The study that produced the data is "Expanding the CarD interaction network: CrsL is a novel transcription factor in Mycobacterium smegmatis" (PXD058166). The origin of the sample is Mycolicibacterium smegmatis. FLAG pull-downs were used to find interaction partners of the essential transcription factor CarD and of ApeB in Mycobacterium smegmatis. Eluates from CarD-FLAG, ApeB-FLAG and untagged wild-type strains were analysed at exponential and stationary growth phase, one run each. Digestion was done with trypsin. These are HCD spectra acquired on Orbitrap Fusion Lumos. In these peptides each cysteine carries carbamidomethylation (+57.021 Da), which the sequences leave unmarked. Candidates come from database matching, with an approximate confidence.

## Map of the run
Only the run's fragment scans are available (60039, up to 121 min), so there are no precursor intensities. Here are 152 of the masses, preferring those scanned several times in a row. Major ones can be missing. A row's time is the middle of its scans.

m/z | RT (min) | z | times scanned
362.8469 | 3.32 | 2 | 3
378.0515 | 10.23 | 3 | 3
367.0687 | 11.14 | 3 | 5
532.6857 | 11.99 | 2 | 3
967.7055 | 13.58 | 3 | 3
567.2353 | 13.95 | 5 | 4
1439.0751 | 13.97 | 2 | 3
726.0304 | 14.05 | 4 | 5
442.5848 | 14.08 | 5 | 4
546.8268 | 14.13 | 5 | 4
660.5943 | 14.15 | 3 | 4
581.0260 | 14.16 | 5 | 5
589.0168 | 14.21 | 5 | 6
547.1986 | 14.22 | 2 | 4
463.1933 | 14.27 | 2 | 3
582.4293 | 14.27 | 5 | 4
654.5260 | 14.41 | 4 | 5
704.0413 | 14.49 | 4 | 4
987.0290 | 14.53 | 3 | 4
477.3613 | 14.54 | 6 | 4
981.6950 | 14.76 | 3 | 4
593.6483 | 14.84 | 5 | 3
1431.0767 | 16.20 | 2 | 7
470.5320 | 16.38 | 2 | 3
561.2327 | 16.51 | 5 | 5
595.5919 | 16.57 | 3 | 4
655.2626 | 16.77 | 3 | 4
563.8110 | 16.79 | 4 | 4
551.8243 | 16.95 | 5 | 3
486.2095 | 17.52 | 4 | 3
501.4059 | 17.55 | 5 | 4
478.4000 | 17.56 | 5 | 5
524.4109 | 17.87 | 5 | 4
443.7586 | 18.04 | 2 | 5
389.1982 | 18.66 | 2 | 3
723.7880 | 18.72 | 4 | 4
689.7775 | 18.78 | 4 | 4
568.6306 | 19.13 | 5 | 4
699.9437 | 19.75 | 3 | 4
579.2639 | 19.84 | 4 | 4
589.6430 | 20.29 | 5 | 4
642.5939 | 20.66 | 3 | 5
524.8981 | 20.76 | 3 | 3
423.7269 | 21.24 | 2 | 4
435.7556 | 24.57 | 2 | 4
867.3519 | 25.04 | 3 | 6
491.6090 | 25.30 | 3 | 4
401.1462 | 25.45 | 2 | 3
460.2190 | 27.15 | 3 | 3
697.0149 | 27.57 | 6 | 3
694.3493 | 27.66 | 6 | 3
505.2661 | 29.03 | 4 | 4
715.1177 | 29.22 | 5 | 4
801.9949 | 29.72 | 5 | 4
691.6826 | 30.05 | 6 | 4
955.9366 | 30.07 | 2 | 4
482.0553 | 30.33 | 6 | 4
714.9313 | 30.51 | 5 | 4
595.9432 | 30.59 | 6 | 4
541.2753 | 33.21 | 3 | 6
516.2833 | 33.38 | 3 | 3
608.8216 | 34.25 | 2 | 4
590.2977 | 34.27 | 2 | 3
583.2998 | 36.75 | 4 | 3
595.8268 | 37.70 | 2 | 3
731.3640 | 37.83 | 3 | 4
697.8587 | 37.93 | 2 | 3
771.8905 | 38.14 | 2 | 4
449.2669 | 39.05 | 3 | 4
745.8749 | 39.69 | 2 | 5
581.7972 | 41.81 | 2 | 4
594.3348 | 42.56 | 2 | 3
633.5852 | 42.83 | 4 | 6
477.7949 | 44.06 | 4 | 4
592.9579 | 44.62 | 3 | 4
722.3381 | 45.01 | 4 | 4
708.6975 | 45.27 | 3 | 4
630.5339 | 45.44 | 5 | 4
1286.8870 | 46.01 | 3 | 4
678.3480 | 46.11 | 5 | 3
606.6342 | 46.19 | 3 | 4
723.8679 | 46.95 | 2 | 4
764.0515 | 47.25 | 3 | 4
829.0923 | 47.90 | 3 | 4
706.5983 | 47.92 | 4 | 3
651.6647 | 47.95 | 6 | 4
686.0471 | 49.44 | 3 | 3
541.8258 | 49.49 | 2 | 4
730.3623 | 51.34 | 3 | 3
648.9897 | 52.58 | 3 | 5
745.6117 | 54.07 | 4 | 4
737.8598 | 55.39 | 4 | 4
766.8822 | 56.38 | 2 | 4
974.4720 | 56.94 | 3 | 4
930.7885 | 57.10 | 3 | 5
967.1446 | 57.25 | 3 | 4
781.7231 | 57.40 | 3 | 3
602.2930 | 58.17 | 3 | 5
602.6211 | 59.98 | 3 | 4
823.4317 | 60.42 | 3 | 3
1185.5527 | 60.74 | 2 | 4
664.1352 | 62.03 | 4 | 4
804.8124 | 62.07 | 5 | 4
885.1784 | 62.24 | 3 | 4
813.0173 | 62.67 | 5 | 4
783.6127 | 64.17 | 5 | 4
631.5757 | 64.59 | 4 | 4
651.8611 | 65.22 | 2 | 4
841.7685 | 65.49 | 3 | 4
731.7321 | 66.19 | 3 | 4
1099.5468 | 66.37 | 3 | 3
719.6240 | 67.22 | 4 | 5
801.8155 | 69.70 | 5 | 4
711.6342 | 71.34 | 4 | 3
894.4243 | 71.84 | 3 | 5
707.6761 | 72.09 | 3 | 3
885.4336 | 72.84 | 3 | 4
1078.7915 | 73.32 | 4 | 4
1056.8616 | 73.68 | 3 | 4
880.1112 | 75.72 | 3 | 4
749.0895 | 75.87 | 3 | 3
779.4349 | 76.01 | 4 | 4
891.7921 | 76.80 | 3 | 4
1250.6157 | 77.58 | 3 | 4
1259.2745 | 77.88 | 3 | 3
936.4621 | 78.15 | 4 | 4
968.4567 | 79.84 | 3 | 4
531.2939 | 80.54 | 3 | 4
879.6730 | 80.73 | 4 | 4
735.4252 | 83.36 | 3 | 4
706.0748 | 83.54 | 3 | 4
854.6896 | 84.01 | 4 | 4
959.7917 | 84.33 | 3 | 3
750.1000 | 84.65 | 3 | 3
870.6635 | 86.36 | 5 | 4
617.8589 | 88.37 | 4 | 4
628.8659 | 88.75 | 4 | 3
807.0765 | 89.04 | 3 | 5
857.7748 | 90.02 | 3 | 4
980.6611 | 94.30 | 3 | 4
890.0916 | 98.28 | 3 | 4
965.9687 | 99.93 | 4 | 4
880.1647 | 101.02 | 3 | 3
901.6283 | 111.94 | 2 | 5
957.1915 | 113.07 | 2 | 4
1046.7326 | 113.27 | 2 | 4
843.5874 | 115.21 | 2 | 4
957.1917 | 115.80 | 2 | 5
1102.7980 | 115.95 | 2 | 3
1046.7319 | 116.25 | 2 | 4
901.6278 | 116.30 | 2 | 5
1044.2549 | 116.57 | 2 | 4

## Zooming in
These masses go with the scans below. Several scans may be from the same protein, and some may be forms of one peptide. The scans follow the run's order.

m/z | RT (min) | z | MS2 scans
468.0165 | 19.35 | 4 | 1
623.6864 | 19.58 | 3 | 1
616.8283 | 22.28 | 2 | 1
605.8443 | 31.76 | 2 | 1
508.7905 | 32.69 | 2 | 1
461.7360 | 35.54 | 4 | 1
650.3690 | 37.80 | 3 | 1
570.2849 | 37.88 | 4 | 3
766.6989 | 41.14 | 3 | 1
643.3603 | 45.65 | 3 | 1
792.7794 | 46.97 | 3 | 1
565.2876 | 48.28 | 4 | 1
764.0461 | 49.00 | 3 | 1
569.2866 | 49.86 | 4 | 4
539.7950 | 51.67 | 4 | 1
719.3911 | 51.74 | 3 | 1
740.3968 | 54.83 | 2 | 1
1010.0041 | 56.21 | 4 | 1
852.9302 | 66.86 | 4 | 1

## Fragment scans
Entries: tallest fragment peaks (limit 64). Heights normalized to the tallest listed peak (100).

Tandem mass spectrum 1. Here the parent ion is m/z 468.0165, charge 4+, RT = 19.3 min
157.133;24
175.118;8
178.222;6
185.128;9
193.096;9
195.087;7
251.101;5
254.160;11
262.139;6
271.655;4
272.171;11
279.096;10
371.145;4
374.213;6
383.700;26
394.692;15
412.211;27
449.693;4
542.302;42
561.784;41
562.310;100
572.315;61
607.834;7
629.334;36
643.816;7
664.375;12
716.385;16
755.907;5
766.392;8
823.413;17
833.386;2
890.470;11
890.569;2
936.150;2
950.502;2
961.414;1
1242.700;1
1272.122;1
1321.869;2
Candidate sequences:
#1 LAPRPVERPPVDPAAQR (0.90)
Protein: Trypsin (MSMEG_5070, A0R2D2)
Assigned peaks:
562.310: y15 3+
542.302: y5
157.133: a2
716.385: y13 2+
664.375: b12 2+
185.128: b2
175.118: y1
374.213: y3
271.655: y5 2+
950.502: y9
Further peaks fit a co-eluting peptide: GGYDALGHGNSVPR (3+, m/z 467.23): y2 272.171, y5 572.315, y6 629.334, y7 766.392, y8 823.413

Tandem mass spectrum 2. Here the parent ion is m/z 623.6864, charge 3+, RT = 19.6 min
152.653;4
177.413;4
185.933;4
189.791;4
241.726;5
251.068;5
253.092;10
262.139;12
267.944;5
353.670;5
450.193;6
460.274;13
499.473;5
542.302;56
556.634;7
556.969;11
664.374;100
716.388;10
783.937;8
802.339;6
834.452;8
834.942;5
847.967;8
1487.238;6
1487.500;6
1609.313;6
Same neutral mass as scan 1, at another charge and at about the same time. Recurring here: scan 1's b12 2+, y5 and y13 2+.
Candidate sequences:
#1 LAPRPVERPPVDPAAQR (0.90)
Protein: Trypsin (MSMEG_5070, A0R2D2)
Assigned peaks:
664.374: b12 2+
542.302: y5
460.274: b8 2+
716.388: y13 2+
783.937: b15 2+
847.967: b16 2+
834.452: y15-NH3 2+

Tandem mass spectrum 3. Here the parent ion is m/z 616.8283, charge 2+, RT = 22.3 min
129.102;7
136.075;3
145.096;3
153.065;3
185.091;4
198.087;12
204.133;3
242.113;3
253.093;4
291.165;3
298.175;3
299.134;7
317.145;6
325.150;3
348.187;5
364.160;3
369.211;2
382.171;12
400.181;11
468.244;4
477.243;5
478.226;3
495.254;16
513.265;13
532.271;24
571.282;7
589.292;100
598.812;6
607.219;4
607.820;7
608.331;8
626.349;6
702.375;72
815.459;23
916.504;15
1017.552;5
Candidate sequences:
#1 GSATTILGPSGSGK (0.99)
Protein: ABC transporter, ATP-binding protein (MSMEG_6309, A0R5T8)
Assigned peaks:
589.292: y7
702.375: y8
532.271: y6
815.459: y9
916.504: y10
513.265: b6-H2O
198.087: b3-H2O
400.181: b5-H2O
299.134: b4-H2O
571.282: y7-H2O
129.102: y1-H2O
607.820: prec-H2O 2+
626.349: b7-H2O
317.145: b4
1017.552: y11
348.187: y4
185.091: int. PS
242.113: int. GPS
291.165: y3
204.133: y2

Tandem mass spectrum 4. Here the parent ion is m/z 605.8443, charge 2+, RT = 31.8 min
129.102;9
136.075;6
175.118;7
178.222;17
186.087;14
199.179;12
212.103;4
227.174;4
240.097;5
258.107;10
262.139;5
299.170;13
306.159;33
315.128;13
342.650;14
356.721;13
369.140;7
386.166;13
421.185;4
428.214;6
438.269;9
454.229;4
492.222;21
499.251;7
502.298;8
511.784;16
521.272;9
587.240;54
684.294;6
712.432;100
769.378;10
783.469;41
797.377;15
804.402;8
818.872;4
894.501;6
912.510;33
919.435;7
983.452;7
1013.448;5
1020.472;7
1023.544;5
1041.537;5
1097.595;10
Candidate sequences:
#1 IGQEAPIEVVR (0.99)
Protein: Trypsin (MSMEG_5070, A0R2D2)
Assigned peaks:
712.432: y6
783.469: y7
912.510: y8
511.784: y9-H2O 2+
186.087: int. GQ
299.170: b3
386.166: int. GQEA
356.721: y6 2+
315.128: int. GQE
1097.595: y10
258.107: int. QE
502.298: y4
175.118: y1
499.251: b5
894.501: y8-H2O
428.214: b4
240.097: int. QE-H2O
1023.544: y9-NH3
Further peaks fit a co-eluting peptide: REDGEPITDAQIADMR (3+, m/z 606.29): y2 306.159, y3 421.185, y4 492.222, b5 587.240, b6 684.294, b7 797.377, y7 804.402, b9 1013.448, y9 1020.472

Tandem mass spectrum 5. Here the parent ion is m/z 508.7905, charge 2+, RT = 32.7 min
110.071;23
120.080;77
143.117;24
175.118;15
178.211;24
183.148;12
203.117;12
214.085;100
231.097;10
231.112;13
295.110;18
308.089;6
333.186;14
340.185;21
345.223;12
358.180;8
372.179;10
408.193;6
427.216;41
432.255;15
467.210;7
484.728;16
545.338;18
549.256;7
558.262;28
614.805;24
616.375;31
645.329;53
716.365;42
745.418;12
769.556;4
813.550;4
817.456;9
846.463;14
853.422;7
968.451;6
Candidate sequences:
#1 GITEALVSAR (0.99)
Protein: Oligopeptide transporter OPT (MSMEI_1273, I7G591)
Assigned peaks:
616.375: y6
143.117: a2
545.338: y5
175.118: y1
432.255: y4
846.463: y8
333.186: y3
745.418: y7
Further peaks fit a co-eluting peptide: FM[+15.9949]IFDHAGNEVAR (3+, m/z 508.24): b2 295.110, y3 345.223, b3 408.193, y6 645.329, y7 716.365, y8 853.422, y9 968.451

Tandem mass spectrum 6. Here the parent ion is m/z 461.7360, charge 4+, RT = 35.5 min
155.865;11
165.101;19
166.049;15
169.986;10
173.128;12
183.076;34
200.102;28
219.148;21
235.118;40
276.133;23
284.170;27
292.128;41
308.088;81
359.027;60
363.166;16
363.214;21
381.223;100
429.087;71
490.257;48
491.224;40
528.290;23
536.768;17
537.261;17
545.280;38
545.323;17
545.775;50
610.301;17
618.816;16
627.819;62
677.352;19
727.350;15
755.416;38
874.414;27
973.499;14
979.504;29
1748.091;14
Candidate sequences:
#1 AQSGFVFQSHNLFPHK (0.99)
Protein: ABC transporter, ATP-binding protein (MSMEG_6309, A0R5T8)
Assigned peaks:
381.223: y3
627.819: y10 2+
545.775: y9-NH3 2+
490.257: y8 2+
292.128: int. SGF
235.118: int. PH
491.224: b5
545.280: y9-H2O 2+
755.416: y6
183.076: b2-NH3
979.504: y8
200.102: b2
284.170: y2
528.290: y4
276.133: int. FQ
363.214: y3-H2O
677.352: y11 2+
618.816: y10-H2O 2+
363.166: int. FQS

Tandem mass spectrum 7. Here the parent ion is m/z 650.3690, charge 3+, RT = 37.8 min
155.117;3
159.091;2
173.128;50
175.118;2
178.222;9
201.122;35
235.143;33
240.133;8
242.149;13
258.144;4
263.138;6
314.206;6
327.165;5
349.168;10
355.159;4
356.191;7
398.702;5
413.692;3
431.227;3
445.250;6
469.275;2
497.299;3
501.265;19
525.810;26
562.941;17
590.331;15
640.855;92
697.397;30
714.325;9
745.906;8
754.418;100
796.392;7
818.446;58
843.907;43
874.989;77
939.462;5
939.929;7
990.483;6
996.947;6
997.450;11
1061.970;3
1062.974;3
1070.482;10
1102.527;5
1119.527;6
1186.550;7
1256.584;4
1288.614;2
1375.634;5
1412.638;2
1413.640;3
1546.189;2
Candidate sequences:
#1 TVLQNITEGPIVAQGRPR (0.99)
Protein: ABC transporter, ATP-binding protein (MSMEG_6309, A0R5T8)
Assigned peaks:
754.418: y14 2+
640.855: y12 2+
874.989: y16 2+
818.446: y15 2+
173.128: a2
201.122: b2
697.397: y13 2+
525.810: y10 2+
590.331: y11 2+
242.149: int. LQ
745.906: y14-NH3 2+
356.191: int. LQN
314.206: b3
497.299: y9 2+
175.118: y1
469.275: int. LQNI
Further peaks fit a co-eluting peptide: VYPGLYHEVFNEPEQK (3+, m/z 650.32): b2 263.138, y4 501.265, y8 990.483, y9 1119.527, y10 1256.584

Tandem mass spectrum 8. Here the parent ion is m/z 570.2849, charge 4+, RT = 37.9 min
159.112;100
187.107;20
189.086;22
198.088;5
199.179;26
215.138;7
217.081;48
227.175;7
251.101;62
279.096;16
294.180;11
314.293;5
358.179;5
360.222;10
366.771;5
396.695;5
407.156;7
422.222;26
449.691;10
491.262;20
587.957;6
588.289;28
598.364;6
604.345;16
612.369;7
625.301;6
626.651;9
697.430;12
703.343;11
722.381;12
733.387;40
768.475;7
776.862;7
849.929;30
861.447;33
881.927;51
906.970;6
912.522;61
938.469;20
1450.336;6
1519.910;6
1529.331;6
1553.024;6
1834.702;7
Candidate sequences:
#1 SVSELPIM[+15.9949]HQDW[+3.9949]LNGKEFK (0.35)
#2 something else (0.65)
Assigned peaks:
159.112: a2
881.927: y14 2+
849.929: y14-CH4SO 2+
588.289: y14 3+
187.107: b2
938.469: y15 2+
722.381: y6
294.180: y2
703.343: y11 2+
776.862: y12 2+
358.179: int. PIM[+15.9949]

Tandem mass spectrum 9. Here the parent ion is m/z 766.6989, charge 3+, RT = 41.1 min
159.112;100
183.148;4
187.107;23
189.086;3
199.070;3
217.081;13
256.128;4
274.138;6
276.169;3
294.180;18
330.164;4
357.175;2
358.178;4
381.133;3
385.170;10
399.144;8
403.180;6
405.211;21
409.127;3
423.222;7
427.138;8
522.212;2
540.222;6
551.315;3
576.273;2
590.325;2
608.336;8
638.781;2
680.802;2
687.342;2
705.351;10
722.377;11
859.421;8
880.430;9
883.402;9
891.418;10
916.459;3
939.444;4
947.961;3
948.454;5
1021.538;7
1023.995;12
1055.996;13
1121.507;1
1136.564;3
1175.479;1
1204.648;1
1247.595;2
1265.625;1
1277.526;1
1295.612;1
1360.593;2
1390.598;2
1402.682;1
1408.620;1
Candidate sequences:
#1 SVSELPIM[+15.9949]HQDWLNGKEFK with an aluminium ion in place of three protons (+23.958 Da); the site is not settled (0.85)
#2 something else (0.15)
Assigned peaks:
159.112: a2
187.107: b2
405.211: y3-H2O
294.180: y2
722.377: y6
705.351: y6-NH3
399.144: a4
427.138: b4
608.336: y5
1021.538: y8
423.222: y3
540.222: b5
274.138: b3
358.178: int. PIM[+15.9949]
256.128: b3-H2O
1136.564: y9
551.315: y4
276.169: y2-H2O
409.127: b4-H2O
1247.595: y10-NH3
522.212: b5-H2O
590.325: y5-H2O
1277.526: b11

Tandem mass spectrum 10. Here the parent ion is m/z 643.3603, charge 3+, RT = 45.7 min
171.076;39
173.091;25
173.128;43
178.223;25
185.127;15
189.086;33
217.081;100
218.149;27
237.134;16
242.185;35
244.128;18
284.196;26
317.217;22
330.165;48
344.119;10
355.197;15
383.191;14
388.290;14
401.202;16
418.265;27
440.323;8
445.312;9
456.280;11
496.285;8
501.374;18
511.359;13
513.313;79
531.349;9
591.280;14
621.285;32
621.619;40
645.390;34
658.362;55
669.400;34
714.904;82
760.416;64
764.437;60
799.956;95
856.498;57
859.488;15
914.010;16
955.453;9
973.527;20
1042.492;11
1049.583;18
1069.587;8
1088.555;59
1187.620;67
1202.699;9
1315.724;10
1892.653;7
Candidate sequences:
#1 TDLAVLKVDNVDNLTVAK (0.99)
Protein: Trypsin (MSMEG_5070, A0R2D2)
Assigned peaks:
217.081: b2
799.956: y15 2+
714.904: y13 2+
1187.620: y11
760.416: y7
764.437: y14 2+
1088.555: y10
856.498: y16 2+
658.362: y12 2+
330.165: b3
242.185: int. LK
645.390: y6
189.086: a2
418.265: y4
218.149: y2
284.196: int. LAV
317.217: y3
973.527: y9
914.010: y17 2+
401.202: b4
859.488: y8
185.127: int. LA
383.191: b4-H2O
456.280: int. LKVD
1315.724: y12
531.349: y5
440.323: int. VLKV
1069.587: b10

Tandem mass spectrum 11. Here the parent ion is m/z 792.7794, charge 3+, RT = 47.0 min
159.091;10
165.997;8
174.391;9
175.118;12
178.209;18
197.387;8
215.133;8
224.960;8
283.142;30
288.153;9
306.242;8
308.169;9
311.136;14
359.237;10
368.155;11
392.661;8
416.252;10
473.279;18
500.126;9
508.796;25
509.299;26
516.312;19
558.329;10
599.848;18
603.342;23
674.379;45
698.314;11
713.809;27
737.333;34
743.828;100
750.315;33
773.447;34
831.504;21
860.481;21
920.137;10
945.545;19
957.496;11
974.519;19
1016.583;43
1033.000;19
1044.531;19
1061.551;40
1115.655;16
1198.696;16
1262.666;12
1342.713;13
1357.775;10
Candidate sequences:
#1 VAHPTLLVNAVTVSNSVASGAQIK (0.99)
Protein: Trypsin (MSMEG_5070, A0R2D2)
Assigned peaks:
674.379: y7
1016.583: b10
1061.551: y11
773.447: y8
509.299: b10 2+ 13C
508.796: b10 2+
603.342: y6
860.481: y9
831.504: b8
974.519: y10
516.312: y5
1044.531: y11-NH3
945.545: b9
599.848: b12-H2O 2+
473.279: b9 2+
1198.696: b12-H2O
1115.655: b11
1342.713: y14-H2O
957.496: y10-NH3
558.329: b11 2+
416.252: b8 2+
308.169: b3
288.153: int. TVS

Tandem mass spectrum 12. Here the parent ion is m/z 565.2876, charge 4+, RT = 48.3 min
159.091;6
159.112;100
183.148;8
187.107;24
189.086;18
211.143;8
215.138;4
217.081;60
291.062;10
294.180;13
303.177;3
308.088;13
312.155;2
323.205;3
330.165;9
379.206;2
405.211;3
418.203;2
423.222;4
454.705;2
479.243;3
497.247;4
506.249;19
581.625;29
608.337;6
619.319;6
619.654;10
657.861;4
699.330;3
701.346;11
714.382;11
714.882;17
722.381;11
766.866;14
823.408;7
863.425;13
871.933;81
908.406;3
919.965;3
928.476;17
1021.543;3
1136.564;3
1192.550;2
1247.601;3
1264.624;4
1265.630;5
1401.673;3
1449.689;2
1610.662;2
Relative to scan 9, this peptide measures about 39.95 Da lighter. Recurring here: scan 9's b2, y2, y3, y5, y6, y8 and y9.
Candidate sequences:
#1 SVSELPIMHQDWLNGKEFK (0.99)
Assigned peaks:
159.112: a2
871.933: y14 2+
217.081: int. SE
581.625: y14 3+
187.107: b2
189.086: int. SE-CO
928.476: y15 2+
766.866: y12 2+
294.180: y2
863.425: y14-NH3 2+
722.381: y6
701.346: y11 2+
619.654: y15 3+ 13C
330.165: int. SEL
183.148: int. LP-CO
211.143: int. LP
823.408: y13 2+
608.337: y5
619.319: y15 3+
159.091: imm(W)
1265.630: y10 13C
423.222: y3
1264.624: y10
1136.564: y9
479.243: int. PIMH
1401.673: y11
1021.543: y8
1247.601: y10-NH3
405.211: y3-H2O
919.965: y15-NH3 2+
312.155: int. SEL-H2O

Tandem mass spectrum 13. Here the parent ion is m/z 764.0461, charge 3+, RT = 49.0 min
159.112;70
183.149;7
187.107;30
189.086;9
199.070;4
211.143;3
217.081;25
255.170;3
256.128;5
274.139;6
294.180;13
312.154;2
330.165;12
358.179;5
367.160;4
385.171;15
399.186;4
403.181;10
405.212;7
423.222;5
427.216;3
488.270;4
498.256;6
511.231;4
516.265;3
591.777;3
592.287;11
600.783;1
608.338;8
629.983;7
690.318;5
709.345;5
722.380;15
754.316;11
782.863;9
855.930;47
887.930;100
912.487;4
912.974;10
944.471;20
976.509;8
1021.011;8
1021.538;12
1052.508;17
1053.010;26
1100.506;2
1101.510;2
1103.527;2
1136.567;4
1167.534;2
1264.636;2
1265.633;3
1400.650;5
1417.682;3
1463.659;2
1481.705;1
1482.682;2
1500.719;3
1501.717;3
Compared with scan 9, the neutral mass is about 7.96 Da lighter. Shared peaks include that scan's b2, b3, y2, y3, y5, y6, y8 and y9.
Candidate sequences:
#1 SVSELPIM[+15.9949]H[+15.9949]QDWLNGKEFK (0.90)
Assigned peaks:
887.930: y14 2+
159.112: a2
855.930: y14-CH4SO 2+
187.107: b2
1053.010: y17 2+ 13C
217.081: int. SE
944.471: y15 2+
1052.508: y17 2+
722.380: y6
385.171: b4-H2O
294.180: y2
1021.538: y8
330.165: int. SEL
754.316: int. PIM[+15.9949]H[+15.9949]QD
403.181: b4
782.863: y12 2+
189.086: int. SE-CO
608.338: y5
405.212: y3-H2O
183.149: int. LP-CO
274.139: b3
498.256: b5-H2O
423.222: y3
256.128: b3-H2O
709.345: y11 2+
358.179: int. PIM[+15.9949]
1400.650: y11-NH3
511.231: int. PIM[+15.9949]H[+15.9949]
488.270: a5
1136.567: y9
199.070: int. SE-H2O
211.143: int. LP
516.265: b5
1501.717: y12-CH4SO 13C
1500.719: y12-CH4SO
1417.682: y11
427.216: int. SELP
312.154: int. SEL-H2O
1264.636: y10

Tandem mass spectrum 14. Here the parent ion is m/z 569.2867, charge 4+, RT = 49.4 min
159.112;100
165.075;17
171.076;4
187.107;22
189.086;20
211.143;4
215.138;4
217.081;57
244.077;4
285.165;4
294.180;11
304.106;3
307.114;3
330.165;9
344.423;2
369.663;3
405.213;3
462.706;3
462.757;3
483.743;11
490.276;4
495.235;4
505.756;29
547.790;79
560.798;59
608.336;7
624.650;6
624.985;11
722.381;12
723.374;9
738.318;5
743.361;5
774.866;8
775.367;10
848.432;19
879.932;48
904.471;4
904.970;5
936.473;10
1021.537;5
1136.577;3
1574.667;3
Relative to scan 13, the neutral mass is about 16.00 Da lighter. Recurring here: that scan's b2, y2, y5, y6, y8 and y9. Shifted by that mass, divided by the ion's charge: that scan's y12 2+ to 774.866, y14 2+ to 879.932, y15 2+ to 936.473.
Candidate sequences:
#1 SVSELPIM[+15.9949]HQDWLNGKEFK (0.99)
Assigned peaks:
159.112: a2
217.081: int. SE
879.932: y14 2+
505.756: b9 2+
187.107: b2
189.086: int. SE-CO
722.381: y6
624.985: y15 3+ 13C
294.180: y2
936.473: y15 2+
775.367: y12 2+ 13C
330.165: int. SEL
774.866: y12 2+
608.336: y5
624.650: y15 3+
1021.537: y8
904.970: y15-CH4SO 2+ 13C
738.318: int. PIM[+15.9949]HQD
904.471: y15-CH4SO 2+
211.143: int. LP
495.235: int. PIM[+15.9949]H
405.213: y3-H2O
1136.577: y9

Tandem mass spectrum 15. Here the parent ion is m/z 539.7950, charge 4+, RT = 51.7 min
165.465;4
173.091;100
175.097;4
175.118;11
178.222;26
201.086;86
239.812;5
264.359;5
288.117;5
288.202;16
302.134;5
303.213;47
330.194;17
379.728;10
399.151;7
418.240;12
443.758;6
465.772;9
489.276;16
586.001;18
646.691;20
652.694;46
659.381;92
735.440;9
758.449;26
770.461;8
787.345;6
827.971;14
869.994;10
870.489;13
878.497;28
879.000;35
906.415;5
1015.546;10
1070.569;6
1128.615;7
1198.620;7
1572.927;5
Candidate sequences:
#1 AEAETDAVKLLEQVGLADKR (0.99)
Protein: ABC transporter, ATP-binding protein (MSMEG_6309, A0R5T8)
Assigned peaks:
173.091: a2
659.381: y6
201.086: b2
303.213: y2
652.694: y18 3+
879.000: y16 2+ 13C
878.497: y16 2+
758.449: y7
586.001: y16 3+
330.194: y6 2+
489.276: y4
827.971: y15 2+
418.240: y3
175.118: y1
1015.546: y9
379.728: y7 2+
770.461: y14 2+
787.345: b8
443.758: y8 2+
302.134: int. AET
288.117: int. TDA

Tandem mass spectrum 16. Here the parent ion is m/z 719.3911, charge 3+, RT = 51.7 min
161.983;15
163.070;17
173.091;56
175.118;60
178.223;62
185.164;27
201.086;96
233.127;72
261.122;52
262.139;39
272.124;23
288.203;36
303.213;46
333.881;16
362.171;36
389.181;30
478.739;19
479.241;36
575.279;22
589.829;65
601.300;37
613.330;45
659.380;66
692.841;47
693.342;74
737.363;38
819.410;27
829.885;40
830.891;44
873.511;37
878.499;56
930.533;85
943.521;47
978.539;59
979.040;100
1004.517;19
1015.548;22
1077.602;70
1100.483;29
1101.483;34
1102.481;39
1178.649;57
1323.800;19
The same neutral mass as scan 15, in a different charge state and at about the same time. Recurring here: scan 15's b2, y1, y2, y6, y9 and y16 2+.
Candidate sequences:
#1 AEAETDAVKLLEQVGLADKR (0.90)
Protein: ABC transporter, ATP-binding protein (MSMEG_6309, A0R5T8)
Assigned peaks:
979.040: y18 2+ 13C
201.086: b2
659.380: y6
175.118: y1
978.539: y18 2+
878.499: y16 2+
173.091: a2
303.213: y2
272.124: b3
1015.548: y9

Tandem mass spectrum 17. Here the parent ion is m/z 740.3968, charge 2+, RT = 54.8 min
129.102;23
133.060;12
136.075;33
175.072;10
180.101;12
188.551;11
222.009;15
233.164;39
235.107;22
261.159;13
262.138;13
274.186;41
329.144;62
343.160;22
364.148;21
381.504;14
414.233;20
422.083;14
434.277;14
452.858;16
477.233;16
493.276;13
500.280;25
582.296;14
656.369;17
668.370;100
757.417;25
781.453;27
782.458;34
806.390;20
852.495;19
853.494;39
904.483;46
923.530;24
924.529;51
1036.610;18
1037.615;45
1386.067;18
Candidate sequences:
#1 YAELVFTAVPDVR (0.99)
Protein: Nitrilotriacetate monooxygenase component A (MSMEG_4085, A0QZM9)
Assigned peaks:
904.483: y8
274.186: y2
136.075: imm(Y)
757.417: y7
235.107: b2
364.148: b3
656.369: y6
477.233: b4
493.276: y9-H2O 2+
Further peaks fit a co-eluting peptide: VNDILAALPAPERV (2+, m/z 739.42): b3 329.144, y4 500.280, y6 668.370, y7 781.453, y8 852.495, y9 923.530, y10 1036.610

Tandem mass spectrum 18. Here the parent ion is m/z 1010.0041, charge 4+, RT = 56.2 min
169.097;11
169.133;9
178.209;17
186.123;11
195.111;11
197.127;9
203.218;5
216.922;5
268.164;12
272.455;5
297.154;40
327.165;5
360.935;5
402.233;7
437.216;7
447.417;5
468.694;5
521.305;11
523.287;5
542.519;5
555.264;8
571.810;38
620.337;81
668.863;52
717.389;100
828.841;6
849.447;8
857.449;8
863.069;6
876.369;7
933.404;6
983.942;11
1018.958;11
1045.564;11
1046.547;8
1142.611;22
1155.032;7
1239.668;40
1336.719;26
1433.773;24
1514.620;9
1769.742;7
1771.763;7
Candidate sequences:
#1 LGDEDVTDDPWRDPSAPVALGTPAQPPPPPVYVNAPTGK (0.90)
Protein: Trypsin (MSMEG_5070, A0R2D2)
Assigned peaks:
717.389: y14 2+
620.337: y12 2+
668.863: y13 2+
1239.668: y12
297.154: int. PAQ
571.810: y11 2+
1336.719: y13
1433.773: y14
1142.611: y11
268.164: int. APV
169.097: int. AP
195.111: int. PP
1018.958: b19 2+
186.123: y2-H2O
1045.564: y10
169.133: int. PV-CO
197.127: int. PV
1514.620: b13
849.447: y8
555.264: int. DPWR
876.369: b16-H2O 2+
402.233: y4
1769.742: b16
523.287: y10 2+
327.165: int. GTPA

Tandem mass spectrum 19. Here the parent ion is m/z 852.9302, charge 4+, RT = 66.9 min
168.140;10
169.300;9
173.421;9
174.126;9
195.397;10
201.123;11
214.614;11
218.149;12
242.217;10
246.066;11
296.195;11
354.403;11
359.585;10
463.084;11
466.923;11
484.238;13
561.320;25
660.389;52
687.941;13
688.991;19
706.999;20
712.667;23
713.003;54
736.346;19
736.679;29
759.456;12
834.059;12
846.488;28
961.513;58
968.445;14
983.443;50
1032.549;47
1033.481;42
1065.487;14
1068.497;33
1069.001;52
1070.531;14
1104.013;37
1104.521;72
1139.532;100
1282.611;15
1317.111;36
Candidate sequences:
#1 VTLETGDHPDPDAGRFEQVAAAVADSVVTIEAK (0.90)
Protein: Trypsin (MSMEG_5070, A0R2D2)
Assigned peaks:
1139.532: b22 2+
1104.521: b21 2+ 13C
961.513: y9
713.003: b20 3+ 13C
660.389: y6
1069.001: b20 2+ 13C
983.443: b18 2+
1032.549: y10
1104.013: b21 2+
1317.111: b26-NH3 2+
1068.497: b20 2+
736.679: b21 3+ 13C
846.488: y8
561.320: y5
712.667: b20 3+
688.991: b19 3+
736.346: b21 3+
1065.487: b10
759.456: y7
218.149: y2
201.123: b2
296.195: b3-H2O

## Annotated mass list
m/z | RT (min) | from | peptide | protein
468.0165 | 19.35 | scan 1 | LAPRPVERPPVDPAAQR | Trypsin (A0R2D2)
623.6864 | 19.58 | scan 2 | LAPRPVERPPVDPAAQR | Trypsin (A0R2D2)
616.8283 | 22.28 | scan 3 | GSATTILGPSGSGK | ABC transporter, ATP-binding protein (A0R5T8)
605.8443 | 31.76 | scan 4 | IGQEAPIEVVR | Trypsin (A0R2D2)
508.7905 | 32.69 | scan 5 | GITEALVSAR | Oligopeptide transporter OPT (I7G591)
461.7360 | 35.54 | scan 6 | AQSGFVFQSHNLFPHK | ABC transporter, ATP-binding protein (A0R5T8)
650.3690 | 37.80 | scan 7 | TVLQNITEGPIVAQGRPR | ABC transporter, ATP-binding protein (A0R5T8)
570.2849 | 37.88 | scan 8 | SVSELPIM[+15.9949]HQDW[+3.9949]LNGKEFK (only a guess) | -
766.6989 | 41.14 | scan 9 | SVSELPIM[+15.9949]HQDWLNGKEFK + an aluminium ion in place of three protons (+23.958 Da) (site open) | -
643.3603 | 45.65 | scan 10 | TDLAVLKVDNVDNLTVAK | Trypsin (A0R2D2)
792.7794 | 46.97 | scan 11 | VAHPTLLVNAVTVSNSVASGAQIK | Trypsin (A0R2D2)
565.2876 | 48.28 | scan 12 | SVSELPIMHQDWLNGKEFK | -
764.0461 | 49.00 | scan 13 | SVSELPIM[+15.9949]H[+15.9949]QDWLNGKEFK | -
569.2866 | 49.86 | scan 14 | SVSELPIM[+15.9949]HQDWLNGKEFK | -
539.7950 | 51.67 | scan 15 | AEAETDAVKLLEQVGLADKR | ABC transporter, ATP-binding protein (A0R5T8)
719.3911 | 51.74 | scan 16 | AEAETDAVKLLEQVGLADKR | ABC transporter, ATP-binding protein (A0R5T8)
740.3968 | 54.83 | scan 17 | YAELVFTAVPDVR | Nitrilotriacetate monooxygenase component A (A0QZM9)
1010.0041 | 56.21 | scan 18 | LGDEDVTDDPWRDPSAPVALGTPAQPPPPPVYVNAPTGK | Trypsin (A0R2D2)
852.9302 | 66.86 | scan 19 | VTLETGDHPDPDAGRFEQVAAAVADSVVTIEAK | Trypsin (A0R2D2)

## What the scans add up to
- Scans 1, 2, 4, 10, 11, 18 and 19: 6 peptides of Trypsin (MSMEG_5070, A0R2D2). These scans cover residues 13-29, 93-131, 181-213, 272-289, 404-427 and 469-479 of its 498 residues.
- Scans 3, 6, 7, 15 and 16: 4 peptides of ABC transporter, ATP-binding protein (MSMEG_6309, A0R5T8). These scans cover residues 34-47 and 91-144 of its 257 residues.